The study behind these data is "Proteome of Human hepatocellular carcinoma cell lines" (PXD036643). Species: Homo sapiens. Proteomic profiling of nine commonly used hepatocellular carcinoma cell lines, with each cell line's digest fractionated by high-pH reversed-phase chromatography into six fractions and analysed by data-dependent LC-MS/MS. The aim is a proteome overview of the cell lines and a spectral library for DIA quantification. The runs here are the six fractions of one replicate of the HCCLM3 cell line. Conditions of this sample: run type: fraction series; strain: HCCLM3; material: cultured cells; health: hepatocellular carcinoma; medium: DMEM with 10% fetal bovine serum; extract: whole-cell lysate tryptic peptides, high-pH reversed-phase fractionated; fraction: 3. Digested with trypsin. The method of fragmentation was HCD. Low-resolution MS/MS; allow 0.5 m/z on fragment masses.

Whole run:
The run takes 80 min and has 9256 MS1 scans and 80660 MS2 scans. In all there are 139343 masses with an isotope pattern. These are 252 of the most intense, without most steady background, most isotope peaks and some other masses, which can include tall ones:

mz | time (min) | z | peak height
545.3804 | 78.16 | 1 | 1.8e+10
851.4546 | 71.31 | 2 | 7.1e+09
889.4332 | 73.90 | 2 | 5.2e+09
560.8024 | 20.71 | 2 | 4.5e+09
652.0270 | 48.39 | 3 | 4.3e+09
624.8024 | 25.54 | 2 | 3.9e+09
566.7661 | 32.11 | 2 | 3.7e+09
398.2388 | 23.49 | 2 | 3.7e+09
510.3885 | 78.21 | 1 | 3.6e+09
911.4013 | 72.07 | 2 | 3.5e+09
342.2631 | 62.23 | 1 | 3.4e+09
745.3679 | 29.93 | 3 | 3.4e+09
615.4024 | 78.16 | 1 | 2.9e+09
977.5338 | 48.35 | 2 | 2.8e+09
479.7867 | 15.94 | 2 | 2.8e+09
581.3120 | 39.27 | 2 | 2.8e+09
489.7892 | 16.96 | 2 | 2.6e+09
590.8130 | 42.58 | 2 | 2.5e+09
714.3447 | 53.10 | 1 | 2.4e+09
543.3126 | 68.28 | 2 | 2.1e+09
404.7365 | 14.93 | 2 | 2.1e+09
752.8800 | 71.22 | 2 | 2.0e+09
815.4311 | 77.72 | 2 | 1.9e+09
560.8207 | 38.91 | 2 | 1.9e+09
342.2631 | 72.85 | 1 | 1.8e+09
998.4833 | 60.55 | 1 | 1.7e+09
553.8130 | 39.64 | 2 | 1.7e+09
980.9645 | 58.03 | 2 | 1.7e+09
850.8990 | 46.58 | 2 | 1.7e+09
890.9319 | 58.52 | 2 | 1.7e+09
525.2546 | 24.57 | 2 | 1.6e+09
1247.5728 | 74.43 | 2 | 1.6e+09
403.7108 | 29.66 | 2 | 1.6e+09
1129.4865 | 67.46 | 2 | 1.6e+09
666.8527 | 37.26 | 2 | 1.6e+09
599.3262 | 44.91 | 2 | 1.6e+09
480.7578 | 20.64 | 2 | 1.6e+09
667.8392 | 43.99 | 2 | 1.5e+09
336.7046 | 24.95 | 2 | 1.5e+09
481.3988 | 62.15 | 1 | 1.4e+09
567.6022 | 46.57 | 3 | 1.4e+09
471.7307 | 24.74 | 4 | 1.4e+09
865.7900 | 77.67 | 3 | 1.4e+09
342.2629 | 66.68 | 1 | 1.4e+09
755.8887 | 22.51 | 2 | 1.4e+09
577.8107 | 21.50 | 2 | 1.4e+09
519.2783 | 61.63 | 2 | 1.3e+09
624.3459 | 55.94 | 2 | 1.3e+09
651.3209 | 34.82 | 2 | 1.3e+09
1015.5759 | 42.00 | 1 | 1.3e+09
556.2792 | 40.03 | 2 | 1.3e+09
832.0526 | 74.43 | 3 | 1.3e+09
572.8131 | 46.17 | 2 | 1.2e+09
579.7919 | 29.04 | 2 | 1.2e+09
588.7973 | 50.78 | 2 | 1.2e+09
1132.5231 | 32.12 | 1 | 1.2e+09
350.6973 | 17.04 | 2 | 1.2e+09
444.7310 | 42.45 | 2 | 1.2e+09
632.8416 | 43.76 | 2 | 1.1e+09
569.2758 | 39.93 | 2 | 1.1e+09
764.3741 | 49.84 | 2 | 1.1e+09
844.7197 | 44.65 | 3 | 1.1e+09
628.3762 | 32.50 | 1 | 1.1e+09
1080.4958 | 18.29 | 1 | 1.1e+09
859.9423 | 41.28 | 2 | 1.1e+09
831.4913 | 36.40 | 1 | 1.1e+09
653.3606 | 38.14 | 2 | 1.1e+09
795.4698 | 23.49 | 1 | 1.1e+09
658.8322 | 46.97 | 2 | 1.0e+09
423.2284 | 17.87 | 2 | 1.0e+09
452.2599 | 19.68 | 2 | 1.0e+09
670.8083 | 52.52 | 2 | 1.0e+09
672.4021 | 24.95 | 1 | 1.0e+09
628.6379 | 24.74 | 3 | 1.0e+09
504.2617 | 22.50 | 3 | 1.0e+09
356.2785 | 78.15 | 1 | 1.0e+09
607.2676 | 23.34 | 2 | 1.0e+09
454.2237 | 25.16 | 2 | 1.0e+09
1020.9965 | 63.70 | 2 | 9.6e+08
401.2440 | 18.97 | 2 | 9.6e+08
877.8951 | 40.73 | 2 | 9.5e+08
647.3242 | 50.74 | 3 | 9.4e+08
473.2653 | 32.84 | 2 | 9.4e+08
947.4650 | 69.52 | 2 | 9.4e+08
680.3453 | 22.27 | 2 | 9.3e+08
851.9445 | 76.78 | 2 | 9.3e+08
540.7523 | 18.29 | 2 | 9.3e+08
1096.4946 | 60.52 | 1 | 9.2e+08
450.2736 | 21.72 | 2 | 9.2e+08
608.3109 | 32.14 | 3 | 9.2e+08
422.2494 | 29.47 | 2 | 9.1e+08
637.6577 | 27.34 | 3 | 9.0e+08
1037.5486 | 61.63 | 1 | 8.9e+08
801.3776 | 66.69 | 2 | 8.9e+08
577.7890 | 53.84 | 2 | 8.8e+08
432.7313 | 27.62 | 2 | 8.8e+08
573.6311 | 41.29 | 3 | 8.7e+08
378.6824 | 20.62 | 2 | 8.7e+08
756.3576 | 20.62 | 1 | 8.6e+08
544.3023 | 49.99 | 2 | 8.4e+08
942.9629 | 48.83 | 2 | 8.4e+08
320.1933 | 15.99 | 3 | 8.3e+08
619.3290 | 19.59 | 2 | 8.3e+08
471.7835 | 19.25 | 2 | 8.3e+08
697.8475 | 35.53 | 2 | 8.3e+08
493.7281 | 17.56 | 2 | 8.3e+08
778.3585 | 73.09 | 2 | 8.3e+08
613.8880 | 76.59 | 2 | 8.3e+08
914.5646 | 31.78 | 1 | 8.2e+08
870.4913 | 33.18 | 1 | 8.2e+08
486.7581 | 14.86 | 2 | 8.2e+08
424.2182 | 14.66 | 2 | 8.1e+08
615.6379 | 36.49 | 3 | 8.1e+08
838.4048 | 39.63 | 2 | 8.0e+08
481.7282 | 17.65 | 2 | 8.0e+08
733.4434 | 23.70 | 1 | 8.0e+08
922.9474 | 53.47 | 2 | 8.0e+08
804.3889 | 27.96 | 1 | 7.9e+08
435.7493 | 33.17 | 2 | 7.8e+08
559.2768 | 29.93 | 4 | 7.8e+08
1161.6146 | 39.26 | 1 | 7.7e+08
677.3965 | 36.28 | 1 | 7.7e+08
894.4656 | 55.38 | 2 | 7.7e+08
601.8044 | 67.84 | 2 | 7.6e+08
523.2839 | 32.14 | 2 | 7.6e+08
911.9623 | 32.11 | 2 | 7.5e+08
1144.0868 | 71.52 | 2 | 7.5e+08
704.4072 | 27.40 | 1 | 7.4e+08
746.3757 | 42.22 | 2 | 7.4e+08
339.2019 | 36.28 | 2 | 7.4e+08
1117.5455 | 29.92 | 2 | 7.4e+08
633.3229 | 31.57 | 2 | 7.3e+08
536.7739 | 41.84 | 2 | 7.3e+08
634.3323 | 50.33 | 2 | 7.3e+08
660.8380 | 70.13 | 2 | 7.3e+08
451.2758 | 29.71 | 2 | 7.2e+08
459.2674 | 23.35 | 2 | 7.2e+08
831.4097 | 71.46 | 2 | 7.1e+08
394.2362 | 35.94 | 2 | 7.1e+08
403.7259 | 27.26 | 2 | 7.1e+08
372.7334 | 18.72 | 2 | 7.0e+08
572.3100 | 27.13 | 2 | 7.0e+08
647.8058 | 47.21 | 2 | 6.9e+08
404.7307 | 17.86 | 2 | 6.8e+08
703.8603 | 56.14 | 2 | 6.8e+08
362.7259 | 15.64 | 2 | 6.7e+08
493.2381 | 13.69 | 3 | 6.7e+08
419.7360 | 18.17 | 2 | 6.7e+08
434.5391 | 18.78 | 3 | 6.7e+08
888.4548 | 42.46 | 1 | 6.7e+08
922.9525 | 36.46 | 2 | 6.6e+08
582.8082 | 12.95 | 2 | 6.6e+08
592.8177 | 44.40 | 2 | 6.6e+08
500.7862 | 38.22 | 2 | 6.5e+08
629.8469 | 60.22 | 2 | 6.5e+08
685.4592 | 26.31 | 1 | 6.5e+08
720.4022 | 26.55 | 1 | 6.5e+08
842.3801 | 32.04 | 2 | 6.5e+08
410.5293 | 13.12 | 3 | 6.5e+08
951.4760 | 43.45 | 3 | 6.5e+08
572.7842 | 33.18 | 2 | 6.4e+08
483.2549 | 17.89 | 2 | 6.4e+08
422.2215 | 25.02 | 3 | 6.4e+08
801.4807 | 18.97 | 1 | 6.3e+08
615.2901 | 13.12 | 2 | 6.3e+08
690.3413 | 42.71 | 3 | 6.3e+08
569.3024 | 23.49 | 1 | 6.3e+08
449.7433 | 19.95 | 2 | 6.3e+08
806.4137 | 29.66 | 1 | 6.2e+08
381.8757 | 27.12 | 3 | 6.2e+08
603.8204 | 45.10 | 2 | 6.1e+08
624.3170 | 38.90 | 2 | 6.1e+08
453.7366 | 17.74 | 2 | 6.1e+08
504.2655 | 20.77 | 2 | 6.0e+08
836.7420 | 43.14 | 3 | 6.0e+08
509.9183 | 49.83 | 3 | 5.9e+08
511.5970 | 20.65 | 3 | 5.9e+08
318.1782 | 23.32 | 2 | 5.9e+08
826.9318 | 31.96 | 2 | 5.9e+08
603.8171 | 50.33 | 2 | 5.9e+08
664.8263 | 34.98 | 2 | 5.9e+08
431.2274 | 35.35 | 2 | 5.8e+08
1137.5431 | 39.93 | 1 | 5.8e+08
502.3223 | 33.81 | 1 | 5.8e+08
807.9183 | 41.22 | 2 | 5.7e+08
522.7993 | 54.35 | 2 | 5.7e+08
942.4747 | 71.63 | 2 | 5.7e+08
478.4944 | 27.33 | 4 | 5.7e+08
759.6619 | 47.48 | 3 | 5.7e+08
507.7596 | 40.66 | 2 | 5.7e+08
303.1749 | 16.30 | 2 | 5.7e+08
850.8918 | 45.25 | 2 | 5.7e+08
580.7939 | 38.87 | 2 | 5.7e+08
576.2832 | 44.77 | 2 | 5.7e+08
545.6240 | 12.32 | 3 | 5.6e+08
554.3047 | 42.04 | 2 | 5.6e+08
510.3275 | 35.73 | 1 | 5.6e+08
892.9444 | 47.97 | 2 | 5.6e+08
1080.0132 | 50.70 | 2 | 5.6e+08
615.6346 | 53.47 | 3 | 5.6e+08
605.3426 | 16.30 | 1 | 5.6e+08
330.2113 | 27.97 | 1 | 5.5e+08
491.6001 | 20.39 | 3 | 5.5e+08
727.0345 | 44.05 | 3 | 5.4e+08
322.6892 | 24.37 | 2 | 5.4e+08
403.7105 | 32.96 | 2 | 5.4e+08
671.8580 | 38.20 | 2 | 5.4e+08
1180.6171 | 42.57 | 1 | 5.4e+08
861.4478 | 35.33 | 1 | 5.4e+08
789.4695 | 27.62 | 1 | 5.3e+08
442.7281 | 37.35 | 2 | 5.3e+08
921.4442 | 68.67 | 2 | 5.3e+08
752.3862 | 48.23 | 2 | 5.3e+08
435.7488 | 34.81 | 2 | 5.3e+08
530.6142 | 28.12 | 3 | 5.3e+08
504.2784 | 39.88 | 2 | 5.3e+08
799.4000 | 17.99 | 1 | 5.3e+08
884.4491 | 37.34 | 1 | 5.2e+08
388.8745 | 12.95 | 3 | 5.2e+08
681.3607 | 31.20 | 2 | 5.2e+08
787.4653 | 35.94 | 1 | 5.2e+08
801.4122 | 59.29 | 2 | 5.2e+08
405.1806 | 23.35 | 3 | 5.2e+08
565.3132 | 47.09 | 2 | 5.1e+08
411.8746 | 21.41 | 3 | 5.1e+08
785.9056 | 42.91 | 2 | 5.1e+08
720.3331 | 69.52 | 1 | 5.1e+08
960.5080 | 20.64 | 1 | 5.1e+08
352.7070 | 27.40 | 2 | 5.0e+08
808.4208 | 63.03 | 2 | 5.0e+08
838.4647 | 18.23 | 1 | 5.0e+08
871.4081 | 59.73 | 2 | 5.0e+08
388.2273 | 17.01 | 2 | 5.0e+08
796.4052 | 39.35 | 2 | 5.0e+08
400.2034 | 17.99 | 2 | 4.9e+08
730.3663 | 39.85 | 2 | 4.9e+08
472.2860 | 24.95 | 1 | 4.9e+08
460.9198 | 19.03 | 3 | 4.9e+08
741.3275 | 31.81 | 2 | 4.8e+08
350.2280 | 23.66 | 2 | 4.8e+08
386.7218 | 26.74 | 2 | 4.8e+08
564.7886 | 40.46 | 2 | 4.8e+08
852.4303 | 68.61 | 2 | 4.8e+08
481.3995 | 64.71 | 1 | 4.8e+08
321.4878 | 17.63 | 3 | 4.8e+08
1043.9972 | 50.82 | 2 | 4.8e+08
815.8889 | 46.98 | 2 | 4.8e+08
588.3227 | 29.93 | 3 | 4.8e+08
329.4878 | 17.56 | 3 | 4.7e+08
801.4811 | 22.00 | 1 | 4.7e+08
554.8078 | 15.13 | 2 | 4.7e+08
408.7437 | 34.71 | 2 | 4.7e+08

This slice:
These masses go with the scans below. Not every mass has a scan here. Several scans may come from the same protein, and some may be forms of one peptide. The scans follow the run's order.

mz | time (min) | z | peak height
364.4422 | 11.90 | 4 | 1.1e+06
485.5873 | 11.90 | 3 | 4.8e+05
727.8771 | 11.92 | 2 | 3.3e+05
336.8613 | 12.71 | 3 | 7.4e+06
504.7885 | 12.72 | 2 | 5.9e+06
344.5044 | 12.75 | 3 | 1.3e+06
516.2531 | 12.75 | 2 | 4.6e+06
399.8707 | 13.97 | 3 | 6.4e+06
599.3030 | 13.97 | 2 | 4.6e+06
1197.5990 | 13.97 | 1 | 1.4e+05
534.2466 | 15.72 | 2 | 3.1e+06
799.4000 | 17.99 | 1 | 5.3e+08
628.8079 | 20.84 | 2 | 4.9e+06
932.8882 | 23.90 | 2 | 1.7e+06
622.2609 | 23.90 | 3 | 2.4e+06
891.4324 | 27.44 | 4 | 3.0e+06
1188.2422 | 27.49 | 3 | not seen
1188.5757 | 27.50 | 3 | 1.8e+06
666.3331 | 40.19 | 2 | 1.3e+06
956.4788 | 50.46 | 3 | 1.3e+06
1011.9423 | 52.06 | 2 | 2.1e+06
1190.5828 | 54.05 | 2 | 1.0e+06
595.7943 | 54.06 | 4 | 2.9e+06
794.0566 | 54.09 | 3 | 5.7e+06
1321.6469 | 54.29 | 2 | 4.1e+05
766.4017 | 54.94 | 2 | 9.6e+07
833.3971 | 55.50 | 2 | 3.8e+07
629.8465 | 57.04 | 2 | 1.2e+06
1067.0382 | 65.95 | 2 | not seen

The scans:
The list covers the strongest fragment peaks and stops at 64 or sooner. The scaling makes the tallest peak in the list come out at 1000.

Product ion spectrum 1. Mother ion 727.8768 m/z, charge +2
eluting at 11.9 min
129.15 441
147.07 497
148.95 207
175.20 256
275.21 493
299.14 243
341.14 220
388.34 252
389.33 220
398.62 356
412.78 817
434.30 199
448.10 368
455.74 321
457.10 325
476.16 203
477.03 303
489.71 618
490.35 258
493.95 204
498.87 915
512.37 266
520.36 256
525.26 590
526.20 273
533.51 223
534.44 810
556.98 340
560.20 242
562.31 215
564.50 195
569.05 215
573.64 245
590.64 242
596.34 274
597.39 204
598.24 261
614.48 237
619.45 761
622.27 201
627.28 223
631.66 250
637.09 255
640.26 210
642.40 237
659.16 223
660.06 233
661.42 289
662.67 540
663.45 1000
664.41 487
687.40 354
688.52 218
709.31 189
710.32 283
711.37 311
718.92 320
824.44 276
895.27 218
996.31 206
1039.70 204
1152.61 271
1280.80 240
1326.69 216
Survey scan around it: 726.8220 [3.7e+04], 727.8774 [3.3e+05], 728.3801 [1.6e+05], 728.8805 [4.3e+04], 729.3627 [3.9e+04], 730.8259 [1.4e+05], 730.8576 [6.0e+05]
Likeliest peptide: TREHYHATALGAK, probability 0.90 or TERHYHATALGAK, probability 0.10
From: RNA polymerase II subunit A C-terminal domain phosphatase (CTDP1, Q9Y5B0)
Assignments for the first candidate:
  147.07 y1
  275.21 y3
  388.34 y4
  560.20 y6
  631.66 y7
  687.40 b5
  824.44 b6
  412.78 b6^2
  895.27 b7
  996.31 b8
  498.87 b8^2
  534.44 b9^2
  619.45 b11^2
  129.15 y1-18
  614.48 y7-17
  718.92 prec-18^2

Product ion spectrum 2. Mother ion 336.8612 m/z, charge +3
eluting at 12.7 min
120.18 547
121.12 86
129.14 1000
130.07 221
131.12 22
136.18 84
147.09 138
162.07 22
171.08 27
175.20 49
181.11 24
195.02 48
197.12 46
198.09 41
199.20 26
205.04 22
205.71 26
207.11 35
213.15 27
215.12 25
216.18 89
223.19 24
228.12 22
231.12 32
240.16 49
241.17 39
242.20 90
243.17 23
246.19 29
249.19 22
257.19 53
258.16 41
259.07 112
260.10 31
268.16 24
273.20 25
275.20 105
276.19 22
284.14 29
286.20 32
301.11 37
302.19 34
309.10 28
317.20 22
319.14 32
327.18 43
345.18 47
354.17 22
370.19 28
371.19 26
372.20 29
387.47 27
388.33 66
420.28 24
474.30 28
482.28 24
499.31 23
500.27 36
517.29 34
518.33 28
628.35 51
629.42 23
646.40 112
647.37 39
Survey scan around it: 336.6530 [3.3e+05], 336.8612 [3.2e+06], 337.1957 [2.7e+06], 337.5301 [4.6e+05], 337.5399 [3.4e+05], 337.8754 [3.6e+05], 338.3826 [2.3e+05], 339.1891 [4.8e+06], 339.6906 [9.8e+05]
Likeliest peptide: FSKEELKK, probability 0.99
From: Cell division cycle 5-like protein (CDC5L, Q99459)
Assignments:
  147.09 y1
  275.20 y2
  388.33 y3
  517.29 y4
  646.40 y5
  216.18 y5^3
  129.14 y1-18
  259.07 y4^2 or y6^3
  120.18 imm F
  647.37 y5 13C

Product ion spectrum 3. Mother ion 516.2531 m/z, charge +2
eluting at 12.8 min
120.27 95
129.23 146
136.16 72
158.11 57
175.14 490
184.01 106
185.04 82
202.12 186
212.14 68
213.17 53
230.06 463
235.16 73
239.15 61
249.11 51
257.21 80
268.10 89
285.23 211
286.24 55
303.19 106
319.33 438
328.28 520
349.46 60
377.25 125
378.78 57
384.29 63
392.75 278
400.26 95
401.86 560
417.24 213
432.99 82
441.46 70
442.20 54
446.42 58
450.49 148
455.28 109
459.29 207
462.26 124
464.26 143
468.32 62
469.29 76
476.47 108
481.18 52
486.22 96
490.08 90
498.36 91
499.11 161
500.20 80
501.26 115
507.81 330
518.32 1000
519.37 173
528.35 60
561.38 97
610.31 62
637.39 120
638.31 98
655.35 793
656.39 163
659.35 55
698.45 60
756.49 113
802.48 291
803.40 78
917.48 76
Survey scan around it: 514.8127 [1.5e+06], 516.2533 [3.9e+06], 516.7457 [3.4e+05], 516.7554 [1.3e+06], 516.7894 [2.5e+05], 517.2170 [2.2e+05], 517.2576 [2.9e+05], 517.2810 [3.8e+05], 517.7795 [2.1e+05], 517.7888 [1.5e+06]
Likeliest peptide: NDFHTNKR, probability 0.99
From: Small ribosomal subunit protein eS17 (RPS17, P08708)
Assignments:
  175.14 y1
  303.19 y2
  417.24 y3
  518.32 y4
  655.35 y5
  328.28 y5^2
  802.48 y6
  401.86 y6^2
  917.48 y7
  459.29 y7^2
  230.06 b2
  377.25 b3
  158.11 y1-17
  285.23 y2-18
  400.26 y3-17
  501.26 y4-17
  637.39 y5-18
  319.33 y5-18^2
  212.14 b2-18
  202.12 a2
  486.22 a4
  519.37 y4 13C
  656.39 y5 13C
  803.40 y6 13C

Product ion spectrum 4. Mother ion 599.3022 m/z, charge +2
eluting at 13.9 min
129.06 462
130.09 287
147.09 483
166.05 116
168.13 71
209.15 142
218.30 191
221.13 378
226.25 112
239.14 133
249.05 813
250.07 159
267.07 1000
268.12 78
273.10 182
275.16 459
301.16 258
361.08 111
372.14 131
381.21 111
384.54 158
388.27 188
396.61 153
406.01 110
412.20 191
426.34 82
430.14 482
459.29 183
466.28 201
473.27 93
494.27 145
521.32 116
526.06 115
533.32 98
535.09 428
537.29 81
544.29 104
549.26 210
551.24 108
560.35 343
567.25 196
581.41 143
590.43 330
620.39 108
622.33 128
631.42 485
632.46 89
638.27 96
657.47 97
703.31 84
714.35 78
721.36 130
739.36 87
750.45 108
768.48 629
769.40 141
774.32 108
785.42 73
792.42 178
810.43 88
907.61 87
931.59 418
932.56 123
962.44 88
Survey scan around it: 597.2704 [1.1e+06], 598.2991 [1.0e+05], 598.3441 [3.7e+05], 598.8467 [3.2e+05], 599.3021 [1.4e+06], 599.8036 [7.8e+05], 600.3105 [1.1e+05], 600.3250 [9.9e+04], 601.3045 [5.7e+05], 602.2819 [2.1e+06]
Relative to scan 1, this peptide measures about 257.15 Da lighter. The peaks in common include scan 1's y1, y3, y4, y6 and y7. Shifted by that mass: that scan's b5 to 430.14 (b3 here), b6 to 567.25 (b4 here), b7 to 638.27 (b5 here), b8 to 739.36 (b6 here).
Likeliest peptide: EHYHATALGAK, probability 0.99
From: RNA polymerase II subunit A C-terminal domain phosphatase (CTDP1, Q9Y5B0)
Assignments:
  147.09 y1
  218.30 y2
  275.16 y3
  388.27 y4
  459.29 y5
  560.35 y6
  631.42 y7
  768.48 y8
  931.59 y9
  466.28 y9^2
  535.09 y10^2
  267.07 b2
  430.14 b3
  567.25 b4
  638.27 b5
  739.36 b6
  810.43 b7
  129.06 y1-18
  750.45 y8-18
  249.05 b2-18
  412.20 b3-18
  549.26 b4-18
  721.36 b6-18
  792.42 b7-18
  962.44 b9-18
  239.14 a2
  590.43 prec-18^2
  632.46 y7 13C
  769.40 y8 13C
  932.56 y9 13C

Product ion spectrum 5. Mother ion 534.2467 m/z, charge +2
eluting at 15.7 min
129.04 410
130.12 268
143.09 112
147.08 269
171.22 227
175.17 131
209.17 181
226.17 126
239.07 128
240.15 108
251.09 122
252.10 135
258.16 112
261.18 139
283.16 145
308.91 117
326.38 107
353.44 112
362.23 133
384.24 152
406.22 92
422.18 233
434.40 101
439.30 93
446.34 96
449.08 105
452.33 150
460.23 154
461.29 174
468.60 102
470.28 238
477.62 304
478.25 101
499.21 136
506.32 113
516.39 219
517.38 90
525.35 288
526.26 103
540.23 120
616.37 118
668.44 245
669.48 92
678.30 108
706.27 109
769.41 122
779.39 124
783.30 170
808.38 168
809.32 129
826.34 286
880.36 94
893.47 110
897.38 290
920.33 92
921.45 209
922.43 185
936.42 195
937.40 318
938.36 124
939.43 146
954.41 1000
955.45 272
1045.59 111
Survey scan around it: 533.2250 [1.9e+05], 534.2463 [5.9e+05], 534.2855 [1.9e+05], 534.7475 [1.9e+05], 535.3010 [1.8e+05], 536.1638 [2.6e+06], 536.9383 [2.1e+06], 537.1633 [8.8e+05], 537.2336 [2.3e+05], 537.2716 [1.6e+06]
Likeliest peptide: LGNDFHTNK plus a sodium ion in place of a proton (+21.982 Da), site not determined, probability 0.90
From: Small ribosomal subunit protein eS17 (RPS17, P08708)
Assignments:
  147.08 y1
  261.18 y2
  362.23 y3
  499.21 y4
  783.30 y6
  897.38 y7
  954.41 y8
  477.62 y8^2
  171.22 b2
  422.18 b4
  706.27 b6
  921.45 b8
  129.04 y1-18
  880.36 y7-17
  936.42 y8-18
  937.40 y8-17
  143.09 a2
  779.39 a7
  525.35 prec-18^2
  938.36 y8-17 13C
  955.45 y8 13C

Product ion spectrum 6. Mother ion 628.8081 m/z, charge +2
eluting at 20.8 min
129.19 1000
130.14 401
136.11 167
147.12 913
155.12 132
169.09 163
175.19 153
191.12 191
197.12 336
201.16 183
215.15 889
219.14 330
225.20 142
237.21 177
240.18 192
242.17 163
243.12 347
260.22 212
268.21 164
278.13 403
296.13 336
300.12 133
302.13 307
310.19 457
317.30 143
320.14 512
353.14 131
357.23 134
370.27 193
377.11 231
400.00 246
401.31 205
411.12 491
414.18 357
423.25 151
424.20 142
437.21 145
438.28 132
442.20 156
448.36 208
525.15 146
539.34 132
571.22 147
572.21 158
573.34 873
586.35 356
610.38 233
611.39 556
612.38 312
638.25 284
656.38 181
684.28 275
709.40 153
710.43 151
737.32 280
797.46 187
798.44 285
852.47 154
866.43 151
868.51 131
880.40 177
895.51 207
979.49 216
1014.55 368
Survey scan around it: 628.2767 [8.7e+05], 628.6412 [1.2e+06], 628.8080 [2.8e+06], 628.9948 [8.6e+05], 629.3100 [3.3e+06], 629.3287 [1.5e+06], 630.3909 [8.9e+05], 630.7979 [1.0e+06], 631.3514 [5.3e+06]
Likeliest peptide: LEGC(+57.02)SHPVVMK, probability 0.99
From: RNA polymerase II subunit A C-terminal domain phosphatase (CTDP1, Q9Y5B0)
Assignments:
  147.12 y1
  278.13 y2
  377.11 y3
  573.34 y5
  710.43 y6
  797.46 y7
  1014.55 y9
  243.12 b2
  300.12 b3
  684.28 b6
  880.40 b8
  979.49 b9
  129.19 y1-18
  260.22 y2-18
  225.20 b2-18
  442.20 b4-18
  215.15 a2

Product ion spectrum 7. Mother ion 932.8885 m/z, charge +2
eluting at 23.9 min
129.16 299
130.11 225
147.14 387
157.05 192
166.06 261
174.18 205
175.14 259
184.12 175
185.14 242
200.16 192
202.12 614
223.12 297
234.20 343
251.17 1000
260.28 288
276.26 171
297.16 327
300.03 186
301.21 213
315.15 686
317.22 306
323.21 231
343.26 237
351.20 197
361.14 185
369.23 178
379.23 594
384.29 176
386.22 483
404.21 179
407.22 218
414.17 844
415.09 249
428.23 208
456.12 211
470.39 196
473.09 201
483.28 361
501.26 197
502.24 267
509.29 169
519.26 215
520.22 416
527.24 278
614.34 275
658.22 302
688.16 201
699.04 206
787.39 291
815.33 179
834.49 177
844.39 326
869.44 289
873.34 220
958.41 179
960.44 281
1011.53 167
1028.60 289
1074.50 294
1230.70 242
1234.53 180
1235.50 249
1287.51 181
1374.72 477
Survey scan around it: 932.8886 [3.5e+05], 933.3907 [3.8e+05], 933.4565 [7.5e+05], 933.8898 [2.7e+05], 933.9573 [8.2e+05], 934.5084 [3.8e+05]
Likeliest peptide: NSDSNLC(+57.02)NSC(+57.02)GHQMLK, probability 0.99
From: cGMP-inhibited 3',5'-cyclic phosphodiesterase 3B (PDE3B, Q13370)
Assignments:
  147.14 y1
  260.28 y2
  519.26 y4
  873.34 y7
  960.44 y8
  1074.50 y9
  1234.53 y10
  202.12 b2
  317.22 b3
  404.21 b4
  129.16 y1-18
  502.24 y4-17
  184.12 b2-18
  185.14 b2-17
  300.03 b3-17
  386.22 b4-18
  614.34 b6-17
  174.18 a2
  501.26 b5-17 or y4-18

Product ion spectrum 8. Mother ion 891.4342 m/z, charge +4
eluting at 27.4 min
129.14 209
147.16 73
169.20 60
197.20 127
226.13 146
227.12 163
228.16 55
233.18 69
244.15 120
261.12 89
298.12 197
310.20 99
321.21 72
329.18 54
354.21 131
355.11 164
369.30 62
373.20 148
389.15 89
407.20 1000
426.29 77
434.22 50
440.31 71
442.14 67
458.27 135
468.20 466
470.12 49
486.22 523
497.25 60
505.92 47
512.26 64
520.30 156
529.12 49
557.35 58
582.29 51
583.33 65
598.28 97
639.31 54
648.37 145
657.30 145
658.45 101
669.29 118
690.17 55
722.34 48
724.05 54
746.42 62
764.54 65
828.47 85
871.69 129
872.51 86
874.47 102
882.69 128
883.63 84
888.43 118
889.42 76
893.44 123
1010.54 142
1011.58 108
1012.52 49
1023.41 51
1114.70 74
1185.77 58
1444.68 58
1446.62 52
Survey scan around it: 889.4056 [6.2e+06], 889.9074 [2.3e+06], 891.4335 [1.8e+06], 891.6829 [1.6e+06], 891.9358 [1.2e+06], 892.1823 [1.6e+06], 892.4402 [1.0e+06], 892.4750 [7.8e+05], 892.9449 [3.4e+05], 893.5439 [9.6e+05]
Likeliest peptide: KAQEEAPQQPEAAAAVTTPVTPAGHGHPEANSNEK, probability 0.90
From: Band 4.1-like protein 1 (EPB41L1, Q9H4G0)
Assignments:
  147.16 y1
  888.43 y8
  1444.68 y14
  871.69 y17^2
  657.30 b6
  329.18 b6^2
  882.69 b8
  1010.54 b9
  505.92 b9^2
  129.14 y1-18
  373.20 y3-17
  310.20 b3-18
  440.31 b4-17
  883.63 b8 13C
  889.42 y8 13C
  1011.58 b9 13C

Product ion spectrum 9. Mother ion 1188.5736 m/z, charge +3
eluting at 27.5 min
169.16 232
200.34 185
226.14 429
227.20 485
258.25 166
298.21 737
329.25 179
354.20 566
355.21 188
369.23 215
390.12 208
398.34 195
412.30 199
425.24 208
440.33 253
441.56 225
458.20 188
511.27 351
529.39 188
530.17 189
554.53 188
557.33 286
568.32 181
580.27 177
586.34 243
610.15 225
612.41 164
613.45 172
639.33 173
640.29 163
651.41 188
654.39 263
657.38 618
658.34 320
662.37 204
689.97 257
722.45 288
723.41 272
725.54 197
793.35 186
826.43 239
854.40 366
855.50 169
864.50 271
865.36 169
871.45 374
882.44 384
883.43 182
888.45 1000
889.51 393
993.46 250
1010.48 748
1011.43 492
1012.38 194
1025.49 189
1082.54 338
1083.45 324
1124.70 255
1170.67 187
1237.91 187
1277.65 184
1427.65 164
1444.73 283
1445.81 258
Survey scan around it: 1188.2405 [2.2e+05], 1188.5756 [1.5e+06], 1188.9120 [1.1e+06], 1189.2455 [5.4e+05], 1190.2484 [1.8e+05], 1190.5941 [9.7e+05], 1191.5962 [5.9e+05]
Likeliest peptide: KAQEEAPQQPEAAAAVTTPVTPAGHGHPEANSNEK as its M+1 isotope, probability 0.98
From: Band 4.1-like protein 1 (EPB41L1, Q9H4G0)
Assignments:
  390.12 y3
  662.37 y6
  888.45 y8
  1025.49 y9
  1082.54 y10
  1444.73 y14
  871.45 y17^2
  586.34 b5
  657.38 b6
  329.25 b6^2
  882.44 b8
  1010.48 b9
  554.53 b10^2
  654.39 b12^2
  689.97 b13^2
  725.54 b14^2
  258.25 y2-18
  1427.65 y14-17
  440.33 b4-17
  568.32 b5-18
  639.33 b6-18
  864.50 b8-18
  993.46 b9-17 or y30^3
  658.34 b6 13C
  865.36 b8-18 13C
  883.43 b8 13C
  889.51 y8 13C
  1011.43 b9 13C
  1445.81 y14 13C

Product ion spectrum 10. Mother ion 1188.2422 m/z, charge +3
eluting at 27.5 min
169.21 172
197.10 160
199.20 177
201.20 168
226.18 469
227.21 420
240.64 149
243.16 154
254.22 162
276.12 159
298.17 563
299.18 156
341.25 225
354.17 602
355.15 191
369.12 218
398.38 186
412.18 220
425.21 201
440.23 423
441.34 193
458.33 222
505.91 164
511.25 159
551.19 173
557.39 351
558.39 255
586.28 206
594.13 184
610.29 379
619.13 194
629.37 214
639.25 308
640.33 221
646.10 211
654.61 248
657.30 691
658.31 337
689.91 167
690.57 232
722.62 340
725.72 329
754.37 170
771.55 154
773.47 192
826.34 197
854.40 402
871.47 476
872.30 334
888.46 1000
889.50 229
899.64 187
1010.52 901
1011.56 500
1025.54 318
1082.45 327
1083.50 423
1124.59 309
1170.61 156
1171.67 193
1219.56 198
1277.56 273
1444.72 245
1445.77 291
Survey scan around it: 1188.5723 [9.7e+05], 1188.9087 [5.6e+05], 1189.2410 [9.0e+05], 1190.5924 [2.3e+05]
The same neutral mass as scan 8, at another charge and at about the same time. Recurring here: that scan's b6, b9, b9^2, y8, y14 and y17^2.
Likeliest peptide: KAQEEAPQQPEAAAAVTTPVTPAGHGHPEANSNEK, probability 0.99
From: Band 4.1-like protein 1 (EPB41L1, Q9H4G0)
Assignments:
  276.12 y2
  888.46 y8
  1025.54 y9
  1082.45 y10
  1219.56 y11
  610.29 y11^2
  1444.72 y14
  871.47 y17^2
  1277.56 y26^2
  586.28 b5
  657.30 b6
  754.37 b7
  1010.52 b9
  505.91 b9^2
  619.13 b11^2
  654.61 b12^2
  689.91 b13^2
  725.72 b14^2
  440.23 b4-17
  629.37 a6
  658.31 b6 13C
  889.50 y8 13C
  1011.56 b9 13C

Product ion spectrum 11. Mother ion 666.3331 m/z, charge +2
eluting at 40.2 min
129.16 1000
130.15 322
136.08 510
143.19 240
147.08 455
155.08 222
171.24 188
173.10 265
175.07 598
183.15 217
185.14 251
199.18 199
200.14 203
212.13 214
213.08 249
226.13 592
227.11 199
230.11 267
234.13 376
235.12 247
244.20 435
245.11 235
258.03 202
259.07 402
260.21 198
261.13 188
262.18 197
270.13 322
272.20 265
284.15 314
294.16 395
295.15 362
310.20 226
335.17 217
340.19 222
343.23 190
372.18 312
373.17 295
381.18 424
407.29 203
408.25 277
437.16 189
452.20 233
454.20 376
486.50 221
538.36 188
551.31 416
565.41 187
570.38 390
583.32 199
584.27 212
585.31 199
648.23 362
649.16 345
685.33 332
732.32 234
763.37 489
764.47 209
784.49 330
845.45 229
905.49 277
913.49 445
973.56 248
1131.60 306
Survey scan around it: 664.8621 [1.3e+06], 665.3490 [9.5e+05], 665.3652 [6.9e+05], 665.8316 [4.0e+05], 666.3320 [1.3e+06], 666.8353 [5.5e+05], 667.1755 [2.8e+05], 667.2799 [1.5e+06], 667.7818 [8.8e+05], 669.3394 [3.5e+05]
Likeliest peptide: LSSMEVDVQAPR, probability 0.99
From: Protein AHNAK2 (AHNAK2, Q8IVF2)
Assignments:
  175.07 y1
  272.20 y2
  343.23 y3
  570.38 y5
  685.33 y6
  784.49 y7
  913.49 y8
  1131.60 y10
  183.15 b2-18
  270.13 b3-18
  173.10 a2

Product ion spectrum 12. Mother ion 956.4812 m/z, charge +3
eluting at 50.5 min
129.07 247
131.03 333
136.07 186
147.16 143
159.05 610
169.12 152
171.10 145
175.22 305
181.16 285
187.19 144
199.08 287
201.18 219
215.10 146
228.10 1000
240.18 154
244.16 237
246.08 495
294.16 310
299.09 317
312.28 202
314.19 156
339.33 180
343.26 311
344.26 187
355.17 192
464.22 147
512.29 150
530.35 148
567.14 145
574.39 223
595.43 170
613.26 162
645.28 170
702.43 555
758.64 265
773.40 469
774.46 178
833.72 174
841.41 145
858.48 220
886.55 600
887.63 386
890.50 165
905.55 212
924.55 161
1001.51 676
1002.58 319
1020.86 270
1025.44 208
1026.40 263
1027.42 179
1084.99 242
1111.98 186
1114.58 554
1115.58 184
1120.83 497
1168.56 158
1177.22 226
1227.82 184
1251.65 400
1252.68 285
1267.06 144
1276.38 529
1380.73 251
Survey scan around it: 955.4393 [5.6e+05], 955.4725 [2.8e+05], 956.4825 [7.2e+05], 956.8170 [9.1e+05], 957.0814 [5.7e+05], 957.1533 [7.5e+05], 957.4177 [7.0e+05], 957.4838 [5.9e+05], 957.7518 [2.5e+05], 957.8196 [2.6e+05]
Likeliest peptide: SASAPTLAETEKETAEHLDLAGASSRPK, probability 0.99
From: Isoform 2 of Liprin-beta-1 (PPFIBP1, Q86W92-2)
Assignments:
  147.16 y1
  244.16 y2
  574.39 y5
  645.28 y6
  702.43 y7
  773.40 y8
  886.55 y9
  1001.51 y10
  1114.58 y11
  1251.65 y12
  1380.73 y13
  841.41 y16^2
  905.55 y17^2
  1020.86 y19^2
  1084.99 y20^2
  1120.83 y21^2
  1177.22 y22^2
  1227.82 y23^2
  1276.38 y24^2
  159.05 b2
  246.08 b3
  129.07 y1-18
  228.10 b3-18
  299.09 b4-18
  131.03 a2
  774.46 y8 13C
  887.63 y9 13C
  1002.58 y10 13C
  1115.58 y11 13C
  1252.68 y12 13C

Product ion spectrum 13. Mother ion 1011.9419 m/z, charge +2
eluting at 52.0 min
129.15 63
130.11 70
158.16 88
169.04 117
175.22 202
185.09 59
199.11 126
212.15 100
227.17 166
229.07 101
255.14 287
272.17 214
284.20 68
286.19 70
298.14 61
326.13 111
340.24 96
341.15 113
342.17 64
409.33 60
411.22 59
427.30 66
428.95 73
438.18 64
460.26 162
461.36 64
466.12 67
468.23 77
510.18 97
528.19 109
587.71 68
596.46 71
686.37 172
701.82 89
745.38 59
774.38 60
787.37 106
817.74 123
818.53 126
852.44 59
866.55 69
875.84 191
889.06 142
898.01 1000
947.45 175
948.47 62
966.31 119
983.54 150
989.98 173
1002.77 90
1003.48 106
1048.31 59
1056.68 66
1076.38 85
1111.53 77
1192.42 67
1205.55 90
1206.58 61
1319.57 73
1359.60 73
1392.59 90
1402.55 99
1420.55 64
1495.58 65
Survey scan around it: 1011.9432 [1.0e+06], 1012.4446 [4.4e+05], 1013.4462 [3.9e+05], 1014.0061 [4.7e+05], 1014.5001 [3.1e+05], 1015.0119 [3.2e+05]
Likeliest peptide: no reliable match

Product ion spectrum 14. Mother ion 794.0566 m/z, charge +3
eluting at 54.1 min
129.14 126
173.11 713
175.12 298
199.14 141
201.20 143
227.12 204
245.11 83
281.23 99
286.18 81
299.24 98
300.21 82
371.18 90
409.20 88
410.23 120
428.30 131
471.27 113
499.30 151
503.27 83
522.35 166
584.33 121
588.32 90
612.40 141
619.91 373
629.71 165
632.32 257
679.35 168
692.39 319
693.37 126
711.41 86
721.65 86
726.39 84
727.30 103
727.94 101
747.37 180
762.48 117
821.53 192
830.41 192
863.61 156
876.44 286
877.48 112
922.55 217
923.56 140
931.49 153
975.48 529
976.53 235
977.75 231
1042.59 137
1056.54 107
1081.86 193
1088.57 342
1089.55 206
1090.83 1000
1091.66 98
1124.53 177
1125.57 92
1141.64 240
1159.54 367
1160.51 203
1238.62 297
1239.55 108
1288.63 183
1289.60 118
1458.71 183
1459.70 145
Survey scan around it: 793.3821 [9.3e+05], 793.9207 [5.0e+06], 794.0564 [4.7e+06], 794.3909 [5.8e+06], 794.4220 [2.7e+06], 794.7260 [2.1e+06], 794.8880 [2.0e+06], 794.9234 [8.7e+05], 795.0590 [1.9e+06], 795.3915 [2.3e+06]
Likeliest peptide: SLPELDRDKSDSDTEGLLFSR, probability 0.99
From: Band 4.1-like protein 1 (EPB41L1, Q9H4G0)
Assignments:
  175.12 y1
  522.35 y4
  692.39 y6
  821.53 y7
  922.55 y8
  1124.53 y10
  727.94 y13^2
  863.61 y15^2
  1090.83 y19^2
  201.20 b2
  1141.64 b10
  1458.71 b13
  245.11 y2-17
  1238.62 b11-18
  173.11 a2
  409.20 y3 or b4-18
  619.91 b11-18^2 or y11^2
  693.37 y6 13C
  923.56 y8 13C
  1125.57 y10 13C
  1459.70 b13 13C

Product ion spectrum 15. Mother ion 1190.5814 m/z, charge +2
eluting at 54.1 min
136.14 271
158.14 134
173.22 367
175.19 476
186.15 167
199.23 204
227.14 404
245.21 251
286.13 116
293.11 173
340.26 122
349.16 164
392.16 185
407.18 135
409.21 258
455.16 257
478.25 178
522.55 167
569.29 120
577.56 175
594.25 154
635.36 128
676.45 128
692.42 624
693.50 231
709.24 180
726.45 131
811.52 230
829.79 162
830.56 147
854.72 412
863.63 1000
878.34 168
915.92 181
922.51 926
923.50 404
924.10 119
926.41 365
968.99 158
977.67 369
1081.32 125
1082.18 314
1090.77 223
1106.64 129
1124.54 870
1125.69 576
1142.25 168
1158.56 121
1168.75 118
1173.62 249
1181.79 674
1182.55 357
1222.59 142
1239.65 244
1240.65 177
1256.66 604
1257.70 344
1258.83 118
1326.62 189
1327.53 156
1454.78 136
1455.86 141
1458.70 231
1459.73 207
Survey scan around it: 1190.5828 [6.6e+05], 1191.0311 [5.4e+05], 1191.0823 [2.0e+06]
The same neutral mass as scan 14, at another charge and at about the same time. Shared peaks include scan 14's b13, y1, y6, y8, y10, y15^2 and y19^2.
Likeliest peptide: SLPELDRDKSDSDTEGLLFSR, probability 0.99
From: Band 4.1-like protein 1 (EPB41L1, Q9H4G0)
Assignments:
  175.19 y1
  635.36 y5
  692.42 y6
  922.51 y8
  1124.54 y10
  1239.65 y11
  1326.62 y12
  1454.78 y13
  863.63 y15^2
  977.67 y17^2
  1090.77 y19^2
  811.52 b7
  926.41 b8
  1256.66 b11
  1458.70 b13
  158.14 y1-17
  245.21 y2-17
  392.16 y3-17
  1222.59 y11-17
  173.22 a2
  409.21 y3 or b4-18
  1181.79 prec-18^2
  693.50 y6 13C
  923.50 y8 13C
  1125.69 y10 13C
  1240.65 y11 13C
  1257.70 b11 13C
  1327.53 y12 13C
  1455.86 y13 13C
  1459.73 b13 13C

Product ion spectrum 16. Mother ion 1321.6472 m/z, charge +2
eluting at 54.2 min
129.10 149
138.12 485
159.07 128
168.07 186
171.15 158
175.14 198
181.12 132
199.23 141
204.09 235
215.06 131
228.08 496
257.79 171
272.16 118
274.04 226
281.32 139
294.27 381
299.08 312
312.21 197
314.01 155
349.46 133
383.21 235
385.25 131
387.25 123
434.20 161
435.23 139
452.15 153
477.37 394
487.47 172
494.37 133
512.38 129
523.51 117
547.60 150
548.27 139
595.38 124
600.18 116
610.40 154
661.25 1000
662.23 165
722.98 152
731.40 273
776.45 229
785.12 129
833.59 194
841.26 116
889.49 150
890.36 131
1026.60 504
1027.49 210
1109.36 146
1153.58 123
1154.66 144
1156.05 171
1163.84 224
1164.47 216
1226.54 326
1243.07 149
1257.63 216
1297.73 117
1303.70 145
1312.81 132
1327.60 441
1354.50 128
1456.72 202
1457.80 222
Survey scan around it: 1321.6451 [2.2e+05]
Against scan 12, this peptide measures about 225.14 Da lighter. Shared peaks include that scan's b2. Shifted by that mass: that scan's y7 to 477.37 (y5 here), y8 to 548.27 (y6 here), y9 to 661.25 (y7 here), y10 to 776.45 (y8 here), y11 to 889.49 (y9 here).
Likeliest peptide: SASAPTLAETEKETAEHLDLAGASSR, probability 0.99
From: Isoform 2 of Liprin-beta-1 (PPFIBP1, Q86W92-2)
Assignments:
  175.14 y1
  477.37 y5
  548.27 y6
  661.25 y7
  776.45 y8
  889.49 y9
  1026.60 y10
  1226.54 y12
  1327.60 y13
  1456.72 y14
  1163.84 y22^2
  159.07 b2
  228.08 b3-18
  299.08 b4-18
  610.40 b7-18
  1297.73 b13-18
  1312.81 prec-18^2
  662.23 y7 13C
  1027.49 y10 13C
  1457.80 y14 13C

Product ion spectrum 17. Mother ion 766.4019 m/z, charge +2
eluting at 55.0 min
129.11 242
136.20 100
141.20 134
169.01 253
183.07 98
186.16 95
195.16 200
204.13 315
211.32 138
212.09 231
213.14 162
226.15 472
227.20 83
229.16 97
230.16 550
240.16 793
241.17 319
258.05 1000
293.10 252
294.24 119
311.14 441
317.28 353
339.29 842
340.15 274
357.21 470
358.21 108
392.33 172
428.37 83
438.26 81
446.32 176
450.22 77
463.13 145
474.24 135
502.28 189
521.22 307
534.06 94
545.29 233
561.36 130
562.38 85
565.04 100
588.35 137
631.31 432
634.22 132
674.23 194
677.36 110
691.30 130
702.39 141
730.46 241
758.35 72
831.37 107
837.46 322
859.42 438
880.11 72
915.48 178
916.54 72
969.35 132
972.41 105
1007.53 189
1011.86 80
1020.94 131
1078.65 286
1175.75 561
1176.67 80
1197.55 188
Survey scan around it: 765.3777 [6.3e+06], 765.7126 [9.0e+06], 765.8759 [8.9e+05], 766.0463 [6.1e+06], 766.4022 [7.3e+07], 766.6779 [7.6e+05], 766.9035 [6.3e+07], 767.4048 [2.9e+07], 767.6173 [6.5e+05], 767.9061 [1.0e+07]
Likeliest peptide: EKVC(+57.02)RLNQEISR, probability 0.90
From: Voltage-gated delayed rectifier potassium channel KCNH4 (KCNH4, Q9UQ05)
Assignments:
  859.42 y7
  1175.75 y9
  588.35 y9^2
  258.05 b2
  357.21 b3
  240.16 b2-18
  339.29 b3-18
  230.16 a2
  358.21 b3 13C
  1176.67 y9 13C

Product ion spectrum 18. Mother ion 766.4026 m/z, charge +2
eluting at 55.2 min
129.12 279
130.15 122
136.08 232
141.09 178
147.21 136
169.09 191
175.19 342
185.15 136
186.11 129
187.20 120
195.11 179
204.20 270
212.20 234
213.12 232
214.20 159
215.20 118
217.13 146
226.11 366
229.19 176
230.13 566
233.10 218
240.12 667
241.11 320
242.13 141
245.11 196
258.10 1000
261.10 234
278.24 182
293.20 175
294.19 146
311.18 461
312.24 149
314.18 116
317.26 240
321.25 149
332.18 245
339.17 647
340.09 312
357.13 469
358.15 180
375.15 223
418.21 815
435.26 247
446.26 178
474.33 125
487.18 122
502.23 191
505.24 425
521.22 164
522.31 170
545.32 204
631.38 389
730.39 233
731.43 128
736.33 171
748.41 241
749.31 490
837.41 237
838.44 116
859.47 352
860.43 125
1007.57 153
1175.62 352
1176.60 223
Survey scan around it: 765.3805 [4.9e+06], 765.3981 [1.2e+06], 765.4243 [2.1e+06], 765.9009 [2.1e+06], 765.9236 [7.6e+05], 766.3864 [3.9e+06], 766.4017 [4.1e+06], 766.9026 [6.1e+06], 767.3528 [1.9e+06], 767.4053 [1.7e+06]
The same precursor as scan 17 and at about the same time. Shared peaks include scan 17's b2, b3, y7 and y9.
Likeliest peptide: EKVC(+57.02)RLNQEISR, probability 0.90
From: Voltage-gated delayed rectifier potassium channel KCNH4 (KCNH4, Q9UQ05)
Assignments:
  175.19 y1
  375.15 y3
  859.47 y7
  1175.62 y9
  258.10 b2
  357.13 b3
  245.11 y2-17
  240.12 b2-18
  339.17 b3-18
  230.13 a2
  860.43 y7 13C
  1176.60 y9 13C

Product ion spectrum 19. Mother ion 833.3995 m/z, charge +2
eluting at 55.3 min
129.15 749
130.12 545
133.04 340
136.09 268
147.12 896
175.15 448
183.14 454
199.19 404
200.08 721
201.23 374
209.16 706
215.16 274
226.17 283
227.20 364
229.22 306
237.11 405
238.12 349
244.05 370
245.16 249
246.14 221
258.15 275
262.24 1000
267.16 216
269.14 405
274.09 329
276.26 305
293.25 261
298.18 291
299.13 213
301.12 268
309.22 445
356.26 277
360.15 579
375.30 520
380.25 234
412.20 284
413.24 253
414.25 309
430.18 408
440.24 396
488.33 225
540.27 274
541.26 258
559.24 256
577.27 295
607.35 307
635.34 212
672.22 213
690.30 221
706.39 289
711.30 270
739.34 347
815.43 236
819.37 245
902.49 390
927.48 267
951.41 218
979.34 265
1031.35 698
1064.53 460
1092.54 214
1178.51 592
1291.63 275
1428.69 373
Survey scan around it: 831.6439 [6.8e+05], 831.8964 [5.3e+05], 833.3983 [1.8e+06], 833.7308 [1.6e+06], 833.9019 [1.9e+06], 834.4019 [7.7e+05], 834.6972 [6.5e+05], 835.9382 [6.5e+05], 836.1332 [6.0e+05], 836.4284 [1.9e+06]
Likeliest peptide: AQC(+57.02)LEHYEFLLDK, probability 0.99
From: Cell division cycle 5-like protein (CDC5L, Q99459)
Assignments:
  147.12 y1
  262.24 y2
  375.30 y3
  488.33 y4
  635.34 y5
  927.48 y7
  1064.53 y8
  200.08 b2
  360.15 b3
  739.34 b6
  902.49 b7
  1031.35 b8
  1178.51 b9
  1291.63 b10
  129.15 y1-18
  183.14 b2-17
  711.30 a6
  136.09 imm Y

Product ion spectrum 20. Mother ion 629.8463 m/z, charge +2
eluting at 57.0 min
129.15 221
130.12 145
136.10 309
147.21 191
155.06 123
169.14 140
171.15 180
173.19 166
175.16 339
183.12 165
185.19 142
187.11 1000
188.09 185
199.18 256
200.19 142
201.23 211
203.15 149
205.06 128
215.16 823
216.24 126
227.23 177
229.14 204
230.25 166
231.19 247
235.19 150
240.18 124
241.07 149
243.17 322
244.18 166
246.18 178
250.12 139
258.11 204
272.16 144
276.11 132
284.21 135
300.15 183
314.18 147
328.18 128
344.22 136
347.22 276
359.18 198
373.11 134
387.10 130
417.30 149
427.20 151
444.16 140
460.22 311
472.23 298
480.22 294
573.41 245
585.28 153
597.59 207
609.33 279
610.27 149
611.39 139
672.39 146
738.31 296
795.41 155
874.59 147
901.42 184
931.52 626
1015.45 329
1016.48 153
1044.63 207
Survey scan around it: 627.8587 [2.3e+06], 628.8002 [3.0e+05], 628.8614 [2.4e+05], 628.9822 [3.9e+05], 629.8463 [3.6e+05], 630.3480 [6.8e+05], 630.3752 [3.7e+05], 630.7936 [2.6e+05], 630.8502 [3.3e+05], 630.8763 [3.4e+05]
Likeliest peptide: DVIGSDVLLAEK, probability 0.99
From: TBC1 domain family member 25 (TBC1D25, Q3MII6)
Assignments:
  147.21 y1
  276.11 y2
  347.22 y3
  460.22 y4
  573.41 y5
  672.39 y6
  874.59 y8
  931.52 y9
  1044.63 y10
  215.16 b2
  328.18 b3
  472.23 b5
  129.15 y1-18
  187.11 a2
  300.15 a3

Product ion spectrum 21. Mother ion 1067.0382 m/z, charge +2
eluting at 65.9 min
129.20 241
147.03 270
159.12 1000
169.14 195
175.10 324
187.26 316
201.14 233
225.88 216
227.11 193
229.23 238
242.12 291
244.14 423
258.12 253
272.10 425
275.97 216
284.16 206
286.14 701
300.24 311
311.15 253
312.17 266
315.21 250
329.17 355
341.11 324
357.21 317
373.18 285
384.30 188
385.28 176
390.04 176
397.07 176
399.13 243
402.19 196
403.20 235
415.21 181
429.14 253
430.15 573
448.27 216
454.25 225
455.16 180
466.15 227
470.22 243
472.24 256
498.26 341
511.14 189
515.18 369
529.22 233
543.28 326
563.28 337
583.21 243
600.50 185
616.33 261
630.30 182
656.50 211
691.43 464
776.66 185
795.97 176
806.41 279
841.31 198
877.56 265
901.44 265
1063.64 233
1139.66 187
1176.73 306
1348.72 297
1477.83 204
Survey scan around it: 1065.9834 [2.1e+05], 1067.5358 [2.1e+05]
Likeliest peptide: LDGAWLEGDLSVADKDVTTK, probability 0.99
From: Protein AHNAK2 (AHNAK2, Q8IVF2)
Assignments:
  147.03 y1
  448.27 y4
  563.28 y5
  691.43 y6
  806.41 y7
  877.56 y8
  1063.64 y10
  1176.73 y11
  1348.72 y13
  1477.83 y14
  795.97 y15^2
  229.23 b2
  286.14 b3
  357.21 b4
  543.28 b5
  656.50 b6
  129.20 y1-18
  201.14 a2
  258.12 a3
  329.17 a4
  159.12 imm W

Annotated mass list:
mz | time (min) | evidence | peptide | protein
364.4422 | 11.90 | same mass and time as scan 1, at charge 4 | TREHYHATALGAK | CTDP1
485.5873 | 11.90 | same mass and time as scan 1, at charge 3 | TREHYHATALGAK | CTDP1
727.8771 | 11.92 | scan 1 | TREHYHATALGAK | CTDP1
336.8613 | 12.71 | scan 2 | FSKEELKK | CDC5L
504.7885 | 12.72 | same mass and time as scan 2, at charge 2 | FSKEELKK | CDC5L
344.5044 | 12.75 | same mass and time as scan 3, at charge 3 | NDFHTNKR | RPS17
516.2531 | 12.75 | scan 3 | NDFHTNKR | RPS17
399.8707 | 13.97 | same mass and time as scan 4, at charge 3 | EHYHATALGAK | CTDP1
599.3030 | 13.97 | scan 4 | EHYHATALGAK | CTDP1
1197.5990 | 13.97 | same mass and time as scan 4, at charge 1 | EHYHATALGAK | CTDP1
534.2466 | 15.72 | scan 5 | LGNDFHTNK with a sodium ion in place of a proton (+21.982 Da); the site is not settled | RPS17
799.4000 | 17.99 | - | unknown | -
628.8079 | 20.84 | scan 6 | LEGC(+57.02)SHPVVMK | CTDP1
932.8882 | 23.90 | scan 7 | NSDSNLC(+57.02)NSC(+57.02)GHQMLK | PDE3B
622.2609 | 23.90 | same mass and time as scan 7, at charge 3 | NSDSNLC(+57.02)NSC(+57.02)GHQMLK | PDE3B
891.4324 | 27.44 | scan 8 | KAQEEAPQQPEAAAAVTTPVTPAGHGHPEANSNEK | EPB41L1
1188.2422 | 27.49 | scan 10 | KAQEEAPQQPEAAAAVTTPVTPAGHGHPEANSNEK | EPB41L1
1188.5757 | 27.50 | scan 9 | KAQEEAPQQPEAAAAVTTPVTPAGHGHPEANSNEK as its M+1 isotope | EPB41L1
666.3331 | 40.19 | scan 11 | LSSMEVDVQAPR | AHNAK2
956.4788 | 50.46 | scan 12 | SASAPTLAETEKETAEHLDLAGASSRPK | PPFIBP1
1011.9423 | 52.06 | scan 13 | unknown | -
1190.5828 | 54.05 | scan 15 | SLPELDRDKSDSDTEGLLFSR | EPB41L1
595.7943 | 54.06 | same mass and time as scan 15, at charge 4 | SLPELDRDKSDSDTEGLLFSR | EPB41L1
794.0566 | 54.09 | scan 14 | SLPELDRDKSDSDTEGLLFSR | EPB41L1
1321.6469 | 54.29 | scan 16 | SASAPTLAETEKETAEHLDLAGASSR | PPFIBP1
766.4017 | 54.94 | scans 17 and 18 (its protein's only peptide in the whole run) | EKVC(+57.02)RLNQEISR | KCNH4 (rests on one peptide)
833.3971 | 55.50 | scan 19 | AQC(+57.02)LEHYEFLLDK | CDC5L
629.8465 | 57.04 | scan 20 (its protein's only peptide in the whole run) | DVIGSDVLLAEK | TBC1D25 (rests on one peptide)
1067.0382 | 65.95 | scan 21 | LDGAWLEGDLSVADKDVTTK | AHNAK2

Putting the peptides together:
- Scans 1, 4 and 6: 3 peptides of RNA polymerase II subunit A C-terminal domain phosphatase (CTDP1, Q9Y5B0). These scans cover residues 111-121 and 654-666 of its 961 residues.
- Scans 2 and 19: 2 peptides of Cell division cycle 5-like protein (CDC5L, Q99459). These scans cover residues 94-106 and 624-631 of its 802 residues.
- Scans 3 and 5: 2 peptides of Small ribosomal subunit protein eS17 (RPS17, P08708). These scans cover residues 24-33 of its 135 residues.
- Scans 8, 9, 10, 14 and 15: 2 peptides of Band 4.1-like protein 1 (EPB41L1, Q9H4G0). These scans cover residues 13-47 and 639-659 of its 881 residues.
- Scans 11 and 21: 2 peptides of Protein AHNAK2 (AHNAK2, Q8IVF2). These scans cover residues 796-807 and 2460-2479 of its 5795 residues.
- Scans 12 and 16: 2 peptides of Isoform 2 of Liprin-beta-1 (PPFIBP1, Q86W92-2). These scans cover residues 532-559 of its 1005 residues.